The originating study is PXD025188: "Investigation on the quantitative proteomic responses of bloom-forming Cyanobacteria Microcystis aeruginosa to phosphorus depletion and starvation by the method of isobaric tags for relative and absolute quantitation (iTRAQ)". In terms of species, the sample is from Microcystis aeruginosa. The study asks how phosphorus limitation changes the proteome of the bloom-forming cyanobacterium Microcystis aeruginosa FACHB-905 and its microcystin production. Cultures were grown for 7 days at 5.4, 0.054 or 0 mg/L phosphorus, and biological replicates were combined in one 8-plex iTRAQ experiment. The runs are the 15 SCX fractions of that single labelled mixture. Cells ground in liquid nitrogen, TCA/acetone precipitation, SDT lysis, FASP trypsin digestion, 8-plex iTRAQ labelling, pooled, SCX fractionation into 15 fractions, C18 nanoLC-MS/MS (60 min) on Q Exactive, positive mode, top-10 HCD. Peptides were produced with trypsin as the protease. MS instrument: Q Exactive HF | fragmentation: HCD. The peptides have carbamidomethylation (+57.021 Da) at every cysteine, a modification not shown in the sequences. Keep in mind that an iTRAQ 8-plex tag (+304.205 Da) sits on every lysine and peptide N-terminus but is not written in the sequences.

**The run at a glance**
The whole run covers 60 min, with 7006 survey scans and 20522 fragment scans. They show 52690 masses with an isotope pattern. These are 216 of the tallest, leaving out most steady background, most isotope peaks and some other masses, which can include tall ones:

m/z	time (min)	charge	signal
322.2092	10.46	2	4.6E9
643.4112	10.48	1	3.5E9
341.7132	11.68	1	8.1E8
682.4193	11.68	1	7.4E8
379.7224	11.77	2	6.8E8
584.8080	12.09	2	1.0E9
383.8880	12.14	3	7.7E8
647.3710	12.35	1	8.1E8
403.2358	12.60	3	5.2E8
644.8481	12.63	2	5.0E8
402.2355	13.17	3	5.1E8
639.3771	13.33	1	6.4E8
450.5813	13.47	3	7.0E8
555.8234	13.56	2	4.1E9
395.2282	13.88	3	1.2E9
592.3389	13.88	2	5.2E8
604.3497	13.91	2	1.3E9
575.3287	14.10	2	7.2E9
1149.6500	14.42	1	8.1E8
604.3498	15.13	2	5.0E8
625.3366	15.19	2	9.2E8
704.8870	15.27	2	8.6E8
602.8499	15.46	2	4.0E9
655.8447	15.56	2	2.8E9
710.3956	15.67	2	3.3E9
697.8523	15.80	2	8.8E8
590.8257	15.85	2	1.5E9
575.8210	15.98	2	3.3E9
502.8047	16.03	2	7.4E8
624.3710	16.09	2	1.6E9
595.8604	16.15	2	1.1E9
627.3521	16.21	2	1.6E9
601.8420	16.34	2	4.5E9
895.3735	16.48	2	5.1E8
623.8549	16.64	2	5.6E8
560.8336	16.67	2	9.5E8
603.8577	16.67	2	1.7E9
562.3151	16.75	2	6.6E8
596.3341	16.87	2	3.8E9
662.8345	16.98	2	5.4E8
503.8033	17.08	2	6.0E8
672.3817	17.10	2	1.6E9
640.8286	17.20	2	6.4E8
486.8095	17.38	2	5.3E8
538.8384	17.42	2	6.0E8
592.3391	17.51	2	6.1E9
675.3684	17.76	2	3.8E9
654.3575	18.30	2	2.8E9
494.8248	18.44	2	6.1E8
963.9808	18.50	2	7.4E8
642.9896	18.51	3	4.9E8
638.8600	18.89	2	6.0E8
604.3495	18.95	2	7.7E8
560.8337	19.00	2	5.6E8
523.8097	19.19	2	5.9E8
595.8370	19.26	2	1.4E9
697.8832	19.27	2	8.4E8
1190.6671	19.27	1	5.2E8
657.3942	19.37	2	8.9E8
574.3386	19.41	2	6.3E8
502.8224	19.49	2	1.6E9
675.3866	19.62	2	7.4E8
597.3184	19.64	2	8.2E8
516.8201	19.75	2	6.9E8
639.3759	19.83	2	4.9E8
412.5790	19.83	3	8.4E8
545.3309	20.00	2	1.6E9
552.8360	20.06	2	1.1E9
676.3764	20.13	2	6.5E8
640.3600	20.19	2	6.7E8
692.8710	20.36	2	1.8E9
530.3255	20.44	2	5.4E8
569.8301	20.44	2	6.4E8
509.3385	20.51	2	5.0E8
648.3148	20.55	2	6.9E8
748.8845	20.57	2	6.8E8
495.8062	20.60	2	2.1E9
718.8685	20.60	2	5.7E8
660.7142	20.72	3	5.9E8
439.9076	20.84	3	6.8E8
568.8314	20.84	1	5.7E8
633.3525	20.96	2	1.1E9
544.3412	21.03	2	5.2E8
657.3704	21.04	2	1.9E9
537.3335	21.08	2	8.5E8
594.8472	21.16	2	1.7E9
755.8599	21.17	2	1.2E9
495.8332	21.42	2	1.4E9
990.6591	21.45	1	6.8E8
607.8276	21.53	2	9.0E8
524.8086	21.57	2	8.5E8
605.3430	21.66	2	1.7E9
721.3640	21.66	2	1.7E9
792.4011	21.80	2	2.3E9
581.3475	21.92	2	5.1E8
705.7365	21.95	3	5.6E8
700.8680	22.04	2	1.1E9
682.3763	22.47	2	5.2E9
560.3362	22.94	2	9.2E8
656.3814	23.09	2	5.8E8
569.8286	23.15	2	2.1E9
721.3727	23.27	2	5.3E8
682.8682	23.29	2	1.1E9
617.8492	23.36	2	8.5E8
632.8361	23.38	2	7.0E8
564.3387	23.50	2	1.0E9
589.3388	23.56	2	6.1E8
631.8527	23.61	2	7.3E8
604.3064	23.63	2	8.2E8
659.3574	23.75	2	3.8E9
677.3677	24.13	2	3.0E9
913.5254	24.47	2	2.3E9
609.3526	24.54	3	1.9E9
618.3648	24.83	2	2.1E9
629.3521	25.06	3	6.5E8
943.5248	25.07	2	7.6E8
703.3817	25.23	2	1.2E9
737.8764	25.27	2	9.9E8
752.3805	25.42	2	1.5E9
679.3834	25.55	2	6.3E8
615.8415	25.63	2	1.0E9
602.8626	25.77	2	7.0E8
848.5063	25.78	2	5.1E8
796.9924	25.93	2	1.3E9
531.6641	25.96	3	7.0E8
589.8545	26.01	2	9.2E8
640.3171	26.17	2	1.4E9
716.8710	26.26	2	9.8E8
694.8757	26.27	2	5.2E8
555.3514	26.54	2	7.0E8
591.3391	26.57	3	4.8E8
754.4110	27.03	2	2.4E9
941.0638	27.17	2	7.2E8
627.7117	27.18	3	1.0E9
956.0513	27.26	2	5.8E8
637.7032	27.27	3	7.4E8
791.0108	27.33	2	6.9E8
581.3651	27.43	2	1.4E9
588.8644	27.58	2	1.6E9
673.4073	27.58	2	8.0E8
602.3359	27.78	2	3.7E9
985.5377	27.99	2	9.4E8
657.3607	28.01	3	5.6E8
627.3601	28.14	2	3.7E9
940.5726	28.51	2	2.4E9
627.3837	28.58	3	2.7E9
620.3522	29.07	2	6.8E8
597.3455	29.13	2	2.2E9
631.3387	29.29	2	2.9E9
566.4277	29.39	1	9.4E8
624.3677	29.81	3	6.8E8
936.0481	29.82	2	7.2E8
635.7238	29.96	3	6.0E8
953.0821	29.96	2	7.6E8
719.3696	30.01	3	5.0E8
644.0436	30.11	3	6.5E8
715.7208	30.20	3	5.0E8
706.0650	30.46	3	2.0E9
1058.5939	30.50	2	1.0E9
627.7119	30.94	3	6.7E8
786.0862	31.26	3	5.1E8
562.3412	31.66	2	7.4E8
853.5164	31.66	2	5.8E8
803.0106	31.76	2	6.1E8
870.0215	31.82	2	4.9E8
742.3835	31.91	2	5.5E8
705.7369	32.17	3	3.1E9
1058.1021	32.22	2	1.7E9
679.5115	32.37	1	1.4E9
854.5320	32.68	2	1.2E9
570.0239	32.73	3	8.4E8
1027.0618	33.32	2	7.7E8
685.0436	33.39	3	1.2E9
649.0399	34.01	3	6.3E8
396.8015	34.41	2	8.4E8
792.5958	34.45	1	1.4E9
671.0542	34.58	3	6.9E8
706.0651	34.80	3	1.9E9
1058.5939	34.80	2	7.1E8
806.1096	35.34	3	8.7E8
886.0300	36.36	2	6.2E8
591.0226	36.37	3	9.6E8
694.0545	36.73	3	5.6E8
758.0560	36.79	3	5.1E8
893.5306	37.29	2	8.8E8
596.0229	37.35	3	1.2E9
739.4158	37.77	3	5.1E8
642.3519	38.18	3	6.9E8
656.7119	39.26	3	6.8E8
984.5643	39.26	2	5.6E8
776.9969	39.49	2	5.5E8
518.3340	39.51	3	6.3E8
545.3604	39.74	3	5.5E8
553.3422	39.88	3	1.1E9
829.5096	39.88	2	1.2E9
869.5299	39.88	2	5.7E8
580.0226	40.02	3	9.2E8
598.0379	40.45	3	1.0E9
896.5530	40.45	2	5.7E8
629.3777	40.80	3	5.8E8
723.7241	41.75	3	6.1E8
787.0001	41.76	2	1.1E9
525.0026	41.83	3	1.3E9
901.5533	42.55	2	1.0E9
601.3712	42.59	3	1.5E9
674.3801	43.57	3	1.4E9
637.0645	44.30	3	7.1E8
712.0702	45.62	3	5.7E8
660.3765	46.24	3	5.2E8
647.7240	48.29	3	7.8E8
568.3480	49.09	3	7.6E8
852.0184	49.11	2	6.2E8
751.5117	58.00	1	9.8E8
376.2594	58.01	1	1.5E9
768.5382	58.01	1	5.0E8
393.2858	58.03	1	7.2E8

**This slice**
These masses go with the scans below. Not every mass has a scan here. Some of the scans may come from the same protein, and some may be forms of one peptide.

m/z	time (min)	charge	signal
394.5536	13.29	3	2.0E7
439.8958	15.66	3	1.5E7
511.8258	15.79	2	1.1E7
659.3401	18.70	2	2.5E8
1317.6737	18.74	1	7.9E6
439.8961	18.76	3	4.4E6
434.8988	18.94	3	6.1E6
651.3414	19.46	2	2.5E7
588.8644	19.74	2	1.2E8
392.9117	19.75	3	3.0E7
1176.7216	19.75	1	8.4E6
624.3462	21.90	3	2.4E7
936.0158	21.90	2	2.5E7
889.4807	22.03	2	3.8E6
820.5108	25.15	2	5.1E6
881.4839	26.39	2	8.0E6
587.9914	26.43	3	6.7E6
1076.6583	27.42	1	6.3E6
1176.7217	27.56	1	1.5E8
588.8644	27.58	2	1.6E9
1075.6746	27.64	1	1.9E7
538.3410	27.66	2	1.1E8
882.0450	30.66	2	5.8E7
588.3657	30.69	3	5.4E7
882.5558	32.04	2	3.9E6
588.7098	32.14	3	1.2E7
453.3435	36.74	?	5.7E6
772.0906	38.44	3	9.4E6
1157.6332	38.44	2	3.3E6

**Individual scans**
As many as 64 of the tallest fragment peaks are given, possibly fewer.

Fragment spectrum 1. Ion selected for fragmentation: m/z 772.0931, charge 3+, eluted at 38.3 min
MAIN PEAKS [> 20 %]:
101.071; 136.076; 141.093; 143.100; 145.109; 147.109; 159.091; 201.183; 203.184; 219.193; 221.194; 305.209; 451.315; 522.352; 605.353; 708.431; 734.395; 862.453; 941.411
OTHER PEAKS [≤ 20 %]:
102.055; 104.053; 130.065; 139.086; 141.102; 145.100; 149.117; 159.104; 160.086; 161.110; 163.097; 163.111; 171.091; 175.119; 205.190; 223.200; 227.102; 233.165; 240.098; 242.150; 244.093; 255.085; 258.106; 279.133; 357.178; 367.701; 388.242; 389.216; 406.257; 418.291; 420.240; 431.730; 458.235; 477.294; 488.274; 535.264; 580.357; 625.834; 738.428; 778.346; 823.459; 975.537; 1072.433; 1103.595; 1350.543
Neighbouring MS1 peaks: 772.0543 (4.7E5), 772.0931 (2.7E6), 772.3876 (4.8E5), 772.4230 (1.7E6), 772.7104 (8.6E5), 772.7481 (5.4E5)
Assignments: 451.315: y1 +K; 522.352: y2 +A; 708.431: y3 +W; 823.459: y4 +D; 406.257: b1 +T; 477.294: b2 +A; 605.353: b3 +Q; 734.395: b4 +E; 862.453: b5 +Q; 975.537: b6 +I; 1103.595: b7 +Q; 389.216: int IQF; 101.071: Q immonium; 102.055: E immonium; 159.091: W immonium; 305.209: tag ion
Best match: TAQEQIQFLQDWAK - very strong
Protein: Uncharacterized AAA domain-containing protein ycf46 (MAE_20060, B0JXK1)

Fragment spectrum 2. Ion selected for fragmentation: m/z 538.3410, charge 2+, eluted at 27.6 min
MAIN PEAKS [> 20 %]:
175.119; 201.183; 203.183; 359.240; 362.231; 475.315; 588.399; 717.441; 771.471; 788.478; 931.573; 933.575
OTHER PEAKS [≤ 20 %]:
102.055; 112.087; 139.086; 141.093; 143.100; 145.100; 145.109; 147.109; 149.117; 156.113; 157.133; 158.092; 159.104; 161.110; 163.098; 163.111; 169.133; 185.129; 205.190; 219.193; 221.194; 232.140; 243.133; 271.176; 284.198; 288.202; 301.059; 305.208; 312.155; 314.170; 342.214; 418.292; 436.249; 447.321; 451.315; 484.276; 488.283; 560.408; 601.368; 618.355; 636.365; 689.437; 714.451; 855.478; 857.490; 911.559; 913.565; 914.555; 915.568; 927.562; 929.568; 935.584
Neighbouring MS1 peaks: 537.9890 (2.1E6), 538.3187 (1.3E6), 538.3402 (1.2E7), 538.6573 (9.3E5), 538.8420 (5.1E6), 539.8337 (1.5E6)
Assignments: 175.119: y1 +R; 288.202: y2 +I; 359.240: y3 +A; 488.283: y4 +E; 601.368: y5 +L; 714.451: y6 +L; 362.231: b1 +G; 475.315: b2 +L; 588.399: b3 +L; 717.441: b4 +E; 788.478: b5 +A; 158.092: y1-NH3; 271.176: y2-NH3; 342.214: y3-NH3; 447.321: a2; 560.408: a3; 314.170: int LEA; 102.055: E immonium; 112.087: R-NH3 immonium
Best match: GLLEAIR - very strong
Protein: Anthranilate synthase component 1 (trpE, B0JGZ9)

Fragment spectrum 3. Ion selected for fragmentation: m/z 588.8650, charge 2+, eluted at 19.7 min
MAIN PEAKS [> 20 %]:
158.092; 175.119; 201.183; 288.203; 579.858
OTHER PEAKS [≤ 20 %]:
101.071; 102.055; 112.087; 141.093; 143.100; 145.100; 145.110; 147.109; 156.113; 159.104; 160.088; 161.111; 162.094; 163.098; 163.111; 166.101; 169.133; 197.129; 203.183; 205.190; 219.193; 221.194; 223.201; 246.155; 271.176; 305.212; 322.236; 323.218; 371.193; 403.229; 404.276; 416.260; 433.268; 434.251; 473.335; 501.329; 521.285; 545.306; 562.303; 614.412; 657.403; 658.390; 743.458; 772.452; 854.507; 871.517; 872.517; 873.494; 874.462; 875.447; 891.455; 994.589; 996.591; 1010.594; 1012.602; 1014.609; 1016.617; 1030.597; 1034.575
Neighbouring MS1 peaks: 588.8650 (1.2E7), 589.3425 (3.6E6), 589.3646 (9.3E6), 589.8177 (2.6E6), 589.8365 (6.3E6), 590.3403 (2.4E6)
Assignments: 175.119: y1 +R; 288.203: y2 +L; 416.260: y3 +Q; 545.306: y4 +E; 658.390: y5 +L; 158.092: y1-NH3; 271.176: y2-NH3; 501.329: b2-H2O; 614.412: b3-H2O; 743.458: b4-H2O; 871.517: b5-H2O; 579.858: precursor-H2O++; 371.193: int LEQ; 101.071: Q immonium; 102.055: E immonium; 112.087: R-NH3 immonium; 305.212: tag ion
Best match: TLLEQLR - strong
Protein: Transaldolase (tal, B0JSK1)

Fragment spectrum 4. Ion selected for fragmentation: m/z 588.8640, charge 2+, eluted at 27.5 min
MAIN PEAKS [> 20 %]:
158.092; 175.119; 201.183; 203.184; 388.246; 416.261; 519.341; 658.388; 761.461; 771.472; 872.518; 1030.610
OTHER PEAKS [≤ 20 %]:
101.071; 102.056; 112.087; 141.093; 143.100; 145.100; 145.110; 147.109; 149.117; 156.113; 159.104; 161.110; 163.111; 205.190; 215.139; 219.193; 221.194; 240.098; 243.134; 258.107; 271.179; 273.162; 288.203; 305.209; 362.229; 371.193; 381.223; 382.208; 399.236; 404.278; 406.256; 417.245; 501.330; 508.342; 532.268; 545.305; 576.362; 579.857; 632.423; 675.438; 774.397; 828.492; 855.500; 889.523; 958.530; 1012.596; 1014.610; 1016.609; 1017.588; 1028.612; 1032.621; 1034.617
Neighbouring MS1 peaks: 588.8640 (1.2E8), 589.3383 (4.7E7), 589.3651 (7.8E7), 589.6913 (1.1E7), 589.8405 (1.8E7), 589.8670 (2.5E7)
Same precursor as scan 3, but 8 min later. The peaks in common include that scan's y1, y2, y3, y4 and y5.
Assignments: 175.119: y1 +R; 288.203: y2 +L; 416.261: y3 +Q; 545.305: y4 +E; 658.388: y5 +L; 771.472: y6 +L; 406.256: b1 +T; 519.341: b2 +L; 632.423: b3 +L; 761.461: b4 +E; 889.523: b5 +Q; 158.092: y1-NH3; 271.179: y2-NH3; 399.236: y3-NH3; 501.330: b2-H2O; 579.857: precursor-H2O++; 215.139: int LE-CO; 240.098: int EQ-H2O; 243.134: int LE; 258.107: int EQ; 371.193: int LEQ; 101.071: Q immonium; 102.056: E immonium; 112.087: R-NH3 immonium
Best match: TLLEQLR - very strong
Protein: Transaldolase (tal, B0JSK1)

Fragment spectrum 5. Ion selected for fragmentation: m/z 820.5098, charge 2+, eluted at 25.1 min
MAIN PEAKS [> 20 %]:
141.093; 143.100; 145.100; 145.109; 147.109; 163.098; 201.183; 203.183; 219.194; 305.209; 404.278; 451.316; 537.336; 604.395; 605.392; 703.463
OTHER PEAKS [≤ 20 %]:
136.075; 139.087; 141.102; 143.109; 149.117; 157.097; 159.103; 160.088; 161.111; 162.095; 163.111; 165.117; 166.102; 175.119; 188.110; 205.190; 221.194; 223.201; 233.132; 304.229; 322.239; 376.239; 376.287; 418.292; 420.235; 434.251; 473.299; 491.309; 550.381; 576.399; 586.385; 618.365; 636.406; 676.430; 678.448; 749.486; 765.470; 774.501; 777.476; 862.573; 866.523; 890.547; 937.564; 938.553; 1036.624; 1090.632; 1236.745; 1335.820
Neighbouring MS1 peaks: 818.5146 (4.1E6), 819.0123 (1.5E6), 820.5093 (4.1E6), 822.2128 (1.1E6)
Assignments: 451.316: y1 +K; 550.381: y2 +V; 678.448: y4 +GA; 765.470: y5 +S; 866.523: y6 +T; 937.564: y7 +A; 1036.624: y8 +V; 1236.745: y10 +SL; 404.278: b1 +V; 491.309: b2 +S; 604.395: b3 +L; 703.463: b4 +V; 774.501: b5 +A; 1090.632: b9; 473.299: b2-H2O; 586.385: b3-H2O; 376.287: a1; 576.399: a3; 305.209: tag ion
Best match: VSLVATSGAVK - very strong
Protein: LD-carboxypeptidase A (MAE_06740, B0JPI5)

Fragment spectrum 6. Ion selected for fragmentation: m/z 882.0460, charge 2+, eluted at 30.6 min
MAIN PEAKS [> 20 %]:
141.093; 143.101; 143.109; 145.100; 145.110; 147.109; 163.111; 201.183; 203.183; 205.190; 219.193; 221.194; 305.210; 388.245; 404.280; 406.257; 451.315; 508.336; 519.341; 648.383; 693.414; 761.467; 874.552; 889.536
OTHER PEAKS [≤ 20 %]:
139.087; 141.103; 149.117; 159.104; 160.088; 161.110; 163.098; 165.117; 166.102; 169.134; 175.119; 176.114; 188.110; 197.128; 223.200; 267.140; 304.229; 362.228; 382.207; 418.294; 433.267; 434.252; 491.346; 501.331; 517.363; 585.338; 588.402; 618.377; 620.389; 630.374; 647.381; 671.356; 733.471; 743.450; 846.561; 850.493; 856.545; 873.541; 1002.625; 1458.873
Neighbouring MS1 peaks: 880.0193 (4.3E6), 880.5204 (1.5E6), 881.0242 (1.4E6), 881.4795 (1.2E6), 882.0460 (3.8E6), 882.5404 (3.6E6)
Assignments: 451.315: y1 +K; 508.336: y2 +G; 693.414: y4 +GQ; 889.536: y6 +PV; 1002.625: y7 +L; 406.257: b1 +T; 519.341: b2 +L; 648.383: b3 +E; 761.467: b4 +L; 874.552: b5 +L; 501.331: b2-H2O; 630.374: b3-H2O; 743.450: b4-H2O; 856.545: b5-H2O; 491.346: a2; 620.389: a3; 733.471: a4; 846.561: a5; 382.207: int PVGQ; 305.210: tag ion
Best match: TLELLPVGQGK - very strong
Protein: Anthranilate synthase component 1 (trpE, B0JGZ9)

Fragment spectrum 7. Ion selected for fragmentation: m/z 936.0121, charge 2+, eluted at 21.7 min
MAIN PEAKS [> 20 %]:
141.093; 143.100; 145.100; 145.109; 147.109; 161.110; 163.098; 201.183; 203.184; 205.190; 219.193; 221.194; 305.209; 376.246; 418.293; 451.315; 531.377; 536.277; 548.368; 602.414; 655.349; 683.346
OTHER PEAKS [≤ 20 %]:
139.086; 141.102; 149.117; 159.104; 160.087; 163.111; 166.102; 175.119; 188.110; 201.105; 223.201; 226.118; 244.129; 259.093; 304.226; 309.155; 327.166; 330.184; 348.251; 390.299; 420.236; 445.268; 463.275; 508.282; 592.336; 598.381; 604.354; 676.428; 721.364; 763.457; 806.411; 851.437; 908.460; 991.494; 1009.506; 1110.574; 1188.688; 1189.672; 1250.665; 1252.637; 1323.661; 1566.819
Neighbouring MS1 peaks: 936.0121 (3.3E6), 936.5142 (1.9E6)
Assignments: 451.315: y1 +K; 548.368: y2 +P; 676.428: y4 +GA; 763.457: y5 +S; 1188.688: y10; 376.246: b1 +A; 536.277: b2 +C; 683.346: b3 +F; 851.437: b5 +PA; 908.460: b6 +G; 1009.506: b7 +T; 1252.637: b10 +VSG; 1323.661: b11 +A; 991.494: b7-H2O; 348.251: a1; 508.282: a2; 655.349: a3; 226.118: int PAG; 244.129: int VSG; 327.166: int PAGT; 305.209: tag ion
Best match: ACFPAGTVSGAPK - very strong
Protein: Anthranilate synthase component 1 (trpE, B0JGZ9)

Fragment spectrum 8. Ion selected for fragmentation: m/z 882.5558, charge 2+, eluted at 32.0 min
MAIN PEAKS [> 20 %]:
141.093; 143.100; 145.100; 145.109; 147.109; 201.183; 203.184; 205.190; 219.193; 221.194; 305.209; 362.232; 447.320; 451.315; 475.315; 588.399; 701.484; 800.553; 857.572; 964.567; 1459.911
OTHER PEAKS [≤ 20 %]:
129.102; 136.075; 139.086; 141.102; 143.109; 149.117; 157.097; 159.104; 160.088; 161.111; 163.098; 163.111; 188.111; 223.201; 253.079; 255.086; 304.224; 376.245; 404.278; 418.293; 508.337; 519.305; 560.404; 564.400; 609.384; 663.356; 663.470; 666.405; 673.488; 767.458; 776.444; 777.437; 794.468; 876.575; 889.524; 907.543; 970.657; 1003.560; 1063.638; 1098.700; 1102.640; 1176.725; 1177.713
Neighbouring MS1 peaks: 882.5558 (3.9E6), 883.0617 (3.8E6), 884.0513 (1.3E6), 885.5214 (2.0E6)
Assignments: 451.315: y1 +K; 508.337: y2 +G; 609.384: y3 +T; 666.405: y4 +G; 794.468: y5 +Q; 907.543: y6 +I; 964.567: y7 +G; 1063.638: y8 +V; 1176.725: y9 +L; 362.232: b1 +G; 475.315: b2 +L; 588.399: b3 +L; 701.484: b4 +L; 800.553: b5 +V; 857.572: b6 +G; 970.657: b7 +I; 1098.700: b8 +Q; 776.444: y5-H2O; 777.437: y5-NH3; 447.320: a2; 560.404: a3; 673.488: a4; 129.102: int VG-CO; 157.097: int VG; 305.209: tag ion
Best match: GLLLVGIQGTGK - strong
Protein: Uncharacterized AAA domain-containing protein ycf46 (MAE_20060, B0JXK1)

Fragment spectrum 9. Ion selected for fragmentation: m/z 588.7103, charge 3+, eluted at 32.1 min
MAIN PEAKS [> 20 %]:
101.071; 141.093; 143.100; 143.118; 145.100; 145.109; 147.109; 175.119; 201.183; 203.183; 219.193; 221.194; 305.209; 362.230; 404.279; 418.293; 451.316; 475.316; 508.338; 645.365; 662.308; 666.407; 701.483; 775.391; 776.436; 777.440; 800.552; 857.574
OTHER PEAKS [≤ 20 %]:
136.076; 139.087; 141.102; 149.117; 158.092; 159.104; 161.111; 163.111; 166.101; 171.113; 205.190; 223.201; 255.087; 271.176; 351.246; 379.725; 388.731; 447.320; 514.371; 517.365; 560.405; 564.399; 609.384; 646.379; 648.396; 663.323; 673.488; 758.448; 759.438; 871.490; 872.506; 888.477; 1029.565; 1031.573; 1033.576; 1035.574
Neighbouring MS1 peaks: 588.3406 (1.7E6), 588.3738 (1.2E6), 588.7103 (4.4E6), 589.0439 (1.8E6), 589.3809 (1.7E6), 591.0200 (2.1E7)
Same neutral mass as scan 8, in a different charge state and at about the same time. The peaks in common include scan 8's b2, b4, b5, b6, y1, y2, y3 and y4.
Assignments: 451.316: y1 +K; 508.338: y2 +G; 609.384: y3 +T; 666.407: y4 +G; 362.230: b1 +G; 475.316: b2 +L; 701.483: b4 +LL; 800.552: b5 +V; 857.574: b6 +G; 648.396: y4-H2O; 777.440: y5-NH3; 388.731: y5-H2O++; 447.320: a2; 560.405: a3; 673.488: a4; 101.071: Q immonium; 305.209: tag ion
Best match: GLLLVGIQGTGK - very strong
Protein: Uncharacterized AAA domain-containing protein ycf46 (MAE_20060, B0JXK1)

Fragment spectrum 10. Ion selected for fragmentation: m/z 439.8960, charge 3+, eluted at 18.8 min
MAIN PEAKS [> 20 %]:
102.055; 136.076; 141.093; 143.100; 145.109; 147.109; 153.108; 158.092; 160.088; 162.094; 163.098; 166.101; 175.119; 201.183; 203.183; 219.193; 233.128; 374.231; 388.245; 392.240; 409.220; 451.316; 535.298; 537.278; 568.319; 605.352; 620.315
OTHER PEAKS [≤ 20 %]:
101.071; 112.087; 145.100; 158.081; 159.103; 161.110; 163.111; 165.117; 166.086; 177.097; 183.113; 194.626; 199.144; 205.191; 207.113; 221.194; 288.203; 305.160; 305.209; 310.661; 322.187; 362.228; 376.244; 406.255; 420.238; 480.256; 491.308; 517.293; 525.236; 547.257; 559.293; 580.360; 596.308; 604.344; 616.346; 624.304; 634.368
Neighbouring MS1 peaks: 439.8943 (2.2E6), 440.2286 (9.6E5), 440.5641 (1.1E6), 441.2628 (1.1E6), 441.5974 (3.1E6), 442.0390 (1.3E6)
Assignments: 175.119: y1 +R; 322.187: y2 +F; 409.220: y3 +S; 480.256: y4 +A; 537.278: y5 +G; 535.298: b2 +TE; 634.368: b3 +V; 158.092: y1-NH3; 305.160: y2-NH3; 620.315: y6-CH4SO; 517.293: b2-H2O; 102.055: E immonium; 112.087: R-NH3 immonium
Best match: TEVM(ox)GASFR - very strong
Protein: Transaldolase (tal, B0JSK1)

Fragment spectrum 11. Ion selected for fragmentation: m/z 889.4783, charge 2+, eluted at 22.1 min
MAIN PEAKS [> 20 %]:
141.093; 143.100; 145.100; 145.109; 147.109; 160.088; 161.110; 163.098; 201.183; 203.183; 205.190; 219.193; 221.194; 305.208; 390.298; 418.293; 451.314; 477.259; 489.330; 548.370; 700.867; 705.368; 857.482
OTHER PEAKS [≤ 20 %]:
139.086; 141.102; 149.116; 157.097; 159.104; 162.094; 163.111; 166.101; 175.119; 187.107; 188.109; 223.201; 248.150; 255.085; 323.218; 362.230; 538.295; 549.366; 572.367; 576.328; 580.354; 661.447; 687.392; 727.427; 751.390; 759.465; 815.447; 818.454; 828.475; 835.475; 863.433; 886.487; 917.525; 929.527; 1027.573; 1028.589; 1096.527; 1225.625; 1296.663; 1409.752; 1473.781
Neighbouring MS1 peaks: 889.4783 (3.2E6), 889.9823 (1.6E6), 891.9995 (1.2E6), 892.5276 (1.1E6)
Assignments: 451.314: y1 +K; 580.354: y2 +E; 727.427: y3 +F; 828.475: y4 +T; 1027.573: y6 +QA; 418.293: b1 +I; 489.330: b2 +A; 751.390: b4 +M(ox)D; 1225.625: y8-CH4SO; 1296.663: y9-CH4SO; 572.367: b3-CH4SO; 687.392: b4-CH4SO; 815.447: b5-CH4SO; 886.487: b6-CH4SO; 390.298: a1; 857.482: precursor-CH4SO++; 305.208: tag ion
Best match: IAM(ox)DQATFEK - very strong
Protein: Transaldolase (tal, B0JSK1)

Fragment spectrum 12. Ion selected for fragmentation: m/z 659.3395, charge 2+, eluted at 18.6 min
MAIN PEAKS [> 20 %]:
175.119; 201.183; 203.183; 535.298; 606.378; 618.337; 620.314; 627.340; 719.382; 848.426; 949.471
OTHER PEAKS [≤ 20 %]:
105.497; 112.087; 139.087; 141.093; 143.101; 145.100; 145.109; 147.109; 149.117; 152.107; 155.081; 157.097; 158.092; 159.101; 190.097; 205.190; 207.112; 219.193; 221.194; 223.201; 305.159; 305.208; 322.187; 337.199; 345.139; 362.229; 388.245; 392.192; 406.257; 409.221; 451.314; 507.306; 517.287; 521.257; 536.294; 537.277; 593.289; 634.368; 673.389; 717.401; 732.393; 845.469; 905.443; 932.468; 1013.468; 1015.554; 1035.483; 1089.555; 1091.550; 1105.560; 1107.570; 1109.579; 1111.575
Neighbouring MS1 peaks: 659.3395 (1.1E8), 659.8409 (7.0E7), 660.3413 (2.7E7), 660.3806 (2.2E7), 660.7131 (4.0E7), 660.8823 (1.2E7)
Same neutral mass as scan 10, at another charge and at about the same time. The peaks in common include scan 10's b2, b3, y1, y2, y3 and y5.
Assignments: 175.119: y1 +R; 322.187: y2 +F; 409.221: y3 +S; 537.277: y5 +GA; 392.192: y7++ +VM(ox); 406.257: b1 +T; 535.298: b2 +E; 634.368: b3 +V; 158.092: y1-NH3; 305.159: y2-NH3; 620.314: y6-CH4SO; 719.382: y7-CH4SO; 848.426: y8-CH4SO; 517.287: b2-H2O; 717.401: b4-CH4SO; 845.469: b6-CH4SO; 507.306: a2; 606.378: a3; 627.340: precursor-CH4SO++; 112.087: R-NH3 immonium
Best match: TEVM(ox)GASFR - very strong
Protein: Transaldolase (tal, B0JSK1)

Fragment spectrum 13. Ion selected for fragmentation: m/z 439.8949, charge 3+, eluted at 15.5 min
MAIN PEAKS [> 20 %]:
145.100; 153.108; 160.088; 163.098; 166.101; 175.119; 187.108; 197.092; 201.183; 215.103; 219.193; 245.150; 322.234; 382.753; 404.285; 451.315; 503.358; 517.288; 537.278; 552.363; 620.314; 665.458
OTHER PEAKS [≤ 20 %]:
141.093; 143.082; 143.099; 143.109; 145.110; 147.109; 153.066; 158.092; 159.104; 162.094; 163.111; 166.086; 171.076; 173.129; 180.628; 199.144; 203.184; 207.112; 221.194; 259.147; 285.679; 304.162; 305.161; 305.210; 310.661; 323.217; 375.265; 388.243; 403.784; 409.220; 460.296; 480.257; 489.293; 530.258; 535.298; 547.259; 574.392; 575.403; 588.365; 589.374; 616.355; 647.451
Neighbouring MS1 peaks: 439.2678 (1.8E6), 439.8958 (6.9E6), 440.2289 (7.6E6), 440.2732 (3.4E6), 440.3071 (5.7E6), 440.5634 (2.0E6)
Same neutral mass as scan 12, at another charge, but 3 min earlier. The peaks in common include scan 12's b2, y1, y3 and y5.
Assignments: 175.119: y1 +R; 409.220: y3 +SF; 480.257: y4 +A; 537.278: y5 +G; 535.298: b2 +TE; 158.092: y1-NH3; 305.161: y2-NH3; 620.314: y6-CH4SO; 517.288: b2-H2O; 616.355: b3-H2O; 305.210: tag ion
Best match: TEVM(ox)GASFR - strong
Protein: Transaldolase (tal, B0JSK1)

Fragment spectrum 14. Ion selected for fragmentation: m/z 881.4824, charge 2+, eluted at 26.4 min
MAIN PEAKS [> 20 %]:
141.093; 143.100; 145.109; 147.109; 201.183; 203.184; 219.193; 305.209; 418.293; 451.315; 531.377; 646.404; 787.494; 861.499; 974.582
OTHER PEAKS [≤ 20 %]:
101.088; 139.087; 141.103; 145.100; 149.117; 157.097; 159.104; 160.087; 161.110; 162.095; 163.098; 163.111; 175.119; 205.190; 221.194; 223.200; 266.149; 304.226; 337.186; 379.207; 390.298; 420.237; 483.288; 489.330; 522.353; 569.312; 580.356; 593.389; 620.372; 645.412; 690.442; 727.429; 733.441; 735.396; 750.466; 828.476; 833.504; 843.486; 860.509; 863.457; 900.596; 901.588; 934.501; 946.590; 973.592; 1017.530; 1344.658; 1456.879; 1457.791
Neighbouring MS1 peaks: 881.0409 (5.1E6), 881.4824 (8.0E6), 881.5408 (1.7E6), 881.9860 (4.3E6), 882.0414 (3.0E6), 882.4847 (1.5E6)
Relative to scan 11, this peptide measures about 15.99 Da lighter. Shared peaks include that scan's b1, b2, y1, y2, y3 and y4. Moved by the same mass: that scan's b4 to 735.396.
Assignments: 451.315: y1 +K; 580.356: y2 +E; 727.429: y3 +F; 828.476: y4 +T; 1344.658: y9; 418.293: b1 +I; 489.330: b2 +A; 620.372: b3 +M; 735.396: b4 +D; 863.457: b5 +Q; 934.501: b6 +A; 1017.530: b7-H2O; 390.298: a1; 305.209: tag ion
Best match: IAMDQATFEK - very strong
Protein: Transaldolase (tal, B0JSK1)

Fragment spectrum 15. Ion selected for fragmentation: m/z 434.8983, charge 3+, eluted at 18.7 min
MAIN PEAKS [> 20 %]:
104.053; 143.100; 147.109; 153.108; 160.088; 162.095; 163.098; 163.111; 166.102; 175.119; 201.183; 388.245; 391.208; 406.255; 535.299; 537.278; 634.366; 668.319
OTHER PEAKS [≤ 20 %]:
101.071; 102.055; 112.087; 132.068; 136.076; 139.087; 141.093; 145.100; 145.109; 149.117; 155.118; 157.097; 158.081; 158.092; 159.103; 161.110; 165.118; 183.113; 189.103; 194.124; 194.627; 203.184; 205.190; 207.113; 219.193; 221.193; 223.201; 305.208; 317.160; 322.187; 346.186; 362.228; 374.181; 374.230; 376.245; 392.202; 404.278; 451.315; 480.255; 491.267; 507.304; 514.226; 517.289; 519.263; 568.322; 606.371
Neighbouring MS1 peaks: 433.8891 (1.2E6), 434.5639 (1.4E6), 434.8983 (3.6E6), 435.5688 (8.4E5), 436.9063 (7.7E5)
Assignments: 175.119: y1 +R; 322.187: y2 +F; 480.255: y4 +AS; 537.278: y5 +G; 668.319: y6 +M; 406.255: b1 +T; 535.299: b2 +E; 634.366: b3 +V; 158.092: y1-NH3; 391.208: y3-H2O; 519.263: y5-H2O; 517.289: b2-H2O; 507.304: a2; 606.371: a3; 102.055: E immonium; 104.053: M immonium; 112.087: R-NH3 immonium
Best match: TEVMGASFR as its M+1 isotope - very strong
Protein: Transaldolase (tal, B0JSK1)

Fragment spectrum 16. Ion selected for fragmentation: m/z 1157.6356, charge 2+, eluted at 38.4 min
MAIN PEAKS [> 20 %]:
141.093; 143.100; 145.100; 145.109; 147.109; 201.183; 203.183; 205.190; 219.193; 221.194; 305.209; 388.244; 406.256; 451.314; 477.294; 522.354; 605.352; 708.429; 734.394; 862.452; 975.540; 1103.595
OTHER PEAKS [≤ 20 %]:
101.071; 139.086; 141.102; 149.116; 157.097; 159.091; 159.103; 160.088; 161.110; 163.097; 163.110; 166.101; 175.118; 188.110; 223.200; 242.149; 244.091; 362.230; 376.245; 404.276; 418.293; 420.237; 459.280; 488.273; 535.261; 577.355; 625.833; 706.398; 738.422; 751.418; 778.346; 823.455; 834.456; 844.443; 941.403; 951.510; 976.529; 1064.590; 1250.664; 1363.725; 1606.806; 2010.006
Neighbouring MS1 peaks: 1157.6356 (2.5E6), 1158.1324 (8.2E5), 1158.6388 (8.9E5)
The same neutral mass as scan 1, in a different charge state and at about the same time. The peaks in common include that scan's b4, b5, b6, b7, y1, y2, y3 and y4.
Assignments: 451.314: y1 +K; 522.354: y2 +A; 708.429: y3 +W; 823.455: y4 +D; 951.510: y5 +Q; 1064.590: y6 +L; 406.256: b1 +T; 477.294: b2 +A; 605.352: b3 +Q; 734.394: b4 +E; 862.452: b5 +Q; 975.540: b6 +I; 1103.595: b7 +Q; 1250.664: b8 +F; 1363.725: b9 +L; 1606.806: b11 +QD; 459.280: b2-H2O; 844.443: b5-H2O; 577.355: a3; 706.398: a4; 834.456: a5; 101.071: Q immonium; 159.091: W immonium; 305.209: tag ion
Best match: TAQEQIQFLQDWAK - very strong
Protein: Uncharacterized AAA domain-containing protein ycf46 (MAE_20060, B0JXK1)

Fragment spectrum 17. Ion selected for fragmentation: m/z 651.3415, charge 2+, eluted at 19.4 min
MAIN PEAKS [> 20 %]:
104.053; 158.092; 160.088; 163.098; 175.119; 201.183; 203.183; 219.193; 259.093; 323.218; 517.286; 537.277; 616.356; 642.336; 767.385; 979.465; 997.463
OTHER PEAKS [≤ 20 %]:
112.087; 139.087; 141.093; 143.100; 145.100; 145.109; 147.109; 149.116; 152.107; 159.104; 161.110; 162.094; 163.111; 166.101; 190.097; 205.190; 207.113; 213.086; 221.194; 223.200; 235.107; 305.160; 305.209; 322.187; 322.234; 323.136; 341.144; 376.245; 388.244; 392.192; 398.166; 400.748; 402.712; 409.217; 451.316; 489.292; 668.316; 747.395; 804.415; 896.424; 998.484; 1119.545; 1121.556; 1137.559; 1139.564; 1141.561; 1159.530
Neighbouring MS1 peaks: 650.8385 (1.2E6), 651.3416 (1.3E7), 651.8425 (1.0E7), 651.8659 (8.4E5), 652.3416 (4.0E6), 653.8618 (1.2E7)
Against scan 13, the neutral mass is about 15.99 Da lighter. The peaks in common include that scan's y1, y3 and y5.
Assignments: 175.119: y1 +R; 322.187: y2 +F; 409.217: y3 +S; 537.277: y5 +GA; 668.316: y6 +M; 767.385: y7 +V; 896.424: y8 +E; 158.092: y1-NH3; 305.160: y2-NH3; 392.192: y3-NH3; 517.286: b2-H2O; 616.356: b3-H2O; 747.395: b4-H2O; 804.415: b5-H2O; 642.336: precursor-H2O++; 104.053: M immonium; 112.087: R-NH3 immonium; 305.209: tag ion
Best match: TEVMGASFR - very strong
Protein: Transaldolase (tal, B0JSK1)

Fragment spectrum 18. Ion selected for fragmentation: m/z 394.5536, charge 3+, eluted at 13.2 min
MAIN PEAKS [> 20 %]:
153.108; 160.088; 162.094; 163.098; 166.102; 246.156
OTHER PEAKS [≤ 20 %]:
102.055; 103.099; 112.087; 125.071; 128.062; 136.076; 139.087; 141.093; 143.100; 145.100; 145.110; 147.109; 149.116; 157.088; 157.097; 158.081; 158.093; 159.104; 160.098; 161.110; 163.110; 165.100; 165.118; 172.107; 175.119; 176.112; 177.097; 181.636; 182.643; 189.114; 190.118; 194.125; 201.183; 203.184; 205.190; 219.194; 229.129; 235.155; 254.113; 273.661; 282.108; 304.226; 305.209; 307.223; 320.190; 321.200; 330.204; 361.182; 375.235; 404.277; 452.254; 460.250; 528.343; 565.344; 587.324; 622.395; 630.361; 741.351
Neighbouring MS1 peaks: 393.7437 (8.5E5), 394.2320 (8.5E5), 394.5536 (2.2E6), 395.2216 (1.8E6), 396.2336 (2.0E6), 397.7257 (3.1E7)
Assignments: 175.119: y1 +R; 246.156: y2 +A; 361.182: y3 +D; 460.250: y4 +V; 404.277: b1 +V; 158.093: y1-NH3; 229.129: y2-NH3; 102.055: E immonium; 112.087: R-NH3 immonium
Best match: VSTEVDAR as its M+1 isotope - moderate
Protein: Transaldolase (tal, B0JSK1), if the peptide is right

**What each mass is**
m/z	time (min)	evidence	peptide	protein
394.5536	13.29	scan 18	VSTEVDAR as its M+1 isotope (uncertain)	tal, if the peptide is right
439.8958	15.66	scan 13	TEVM(ox)GASFR	tal
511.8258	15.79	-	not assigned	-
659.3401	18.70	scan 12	TEVM(ox)GASFR	tal
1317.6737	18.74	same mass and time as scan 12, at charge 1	TEVM(ox)GASFR	tal
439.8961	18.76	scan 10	TEVM(ox)GASFR	tal
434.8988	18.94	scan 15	TEVMGASFR as its M+1 isotope	tal
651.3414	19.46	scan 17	TEVMGASFR	tal
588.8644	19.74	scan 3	TLLEQLR	tal
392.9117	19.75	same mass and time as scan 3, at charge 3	TLLEQLR	tal
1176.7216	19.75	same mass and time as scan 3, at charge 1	TLLEQLR	tal
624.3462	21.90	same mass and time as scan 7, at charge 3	ACFPAGTVSGAPK	trpE
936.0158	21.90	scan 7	ACFPAGTVSGAPK	trpE
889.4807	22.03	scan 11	IAM(ox)DQATFEK	tal
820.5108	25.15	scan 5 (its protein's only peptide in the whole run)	VSLVATSGAVK	LD-carboxypeptidase A (B0JPI5) (rests on one peptide)
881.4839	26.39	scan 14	IAMDQATFEK	tal
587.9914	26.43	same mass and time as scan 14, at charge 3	IAMDQATFEK	tal
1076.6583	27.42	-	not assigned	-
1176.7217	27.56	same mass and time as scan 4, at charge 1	TLLEQLR	tal
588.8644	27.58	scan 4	TLLEQLR	tal
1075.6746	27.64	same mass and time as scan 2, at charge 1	GLLEAIR	trpE
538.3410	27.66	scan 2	GLLEAIR	trpE
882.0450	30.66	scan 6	TLELLPVGQGK	trpE
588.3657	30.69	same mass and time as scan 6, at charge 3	TLELLPVGQGK	trpE
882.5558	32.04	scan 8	GLLLVGIQGTGK	Uncharacterized AAA domain-containing protein ycf46 (B0JXK1)
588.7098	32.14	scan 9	GLLLVGIQGTGK	Uncharacterized AAA domain-containing protein ycf46 (B0JXK1)
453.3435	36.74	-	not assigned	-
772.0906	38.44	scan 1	TAQEQIQFLQDWAK	Uncharacterized AAA domain-containing protein ycf46 (B0JXK1)
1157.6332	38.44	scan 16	TAQEQIQFLQDWAK	Uncharacterized AAA domain-containing protein ycf46 (B0JXK1)

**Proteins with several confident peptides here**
- Scans 1, 8, 9 and 16: 2 peptides of Uncharacterized AAA domain-containing protein ycf46 (MAE_20060, B0JXK1). These scans cover residues 261-272 and 469-482 of its 501 residues.
- Scans 2, 6 and 7: 3 peptides of Anthranilate synthase component 1 (trpE, B0JGZ9). These scans cover residues 211-221, 406-418 and 497-503 of its 506 residues.
- Scans 3, 4, 10, 11, 12, 13, 14, 15 and 17: 3 peptides of Transaldolase (tal, B0JSK1). These scans cover residues 4-10, 223-231 and 279-288 of its 391 residues. Scan 18 may belong here too.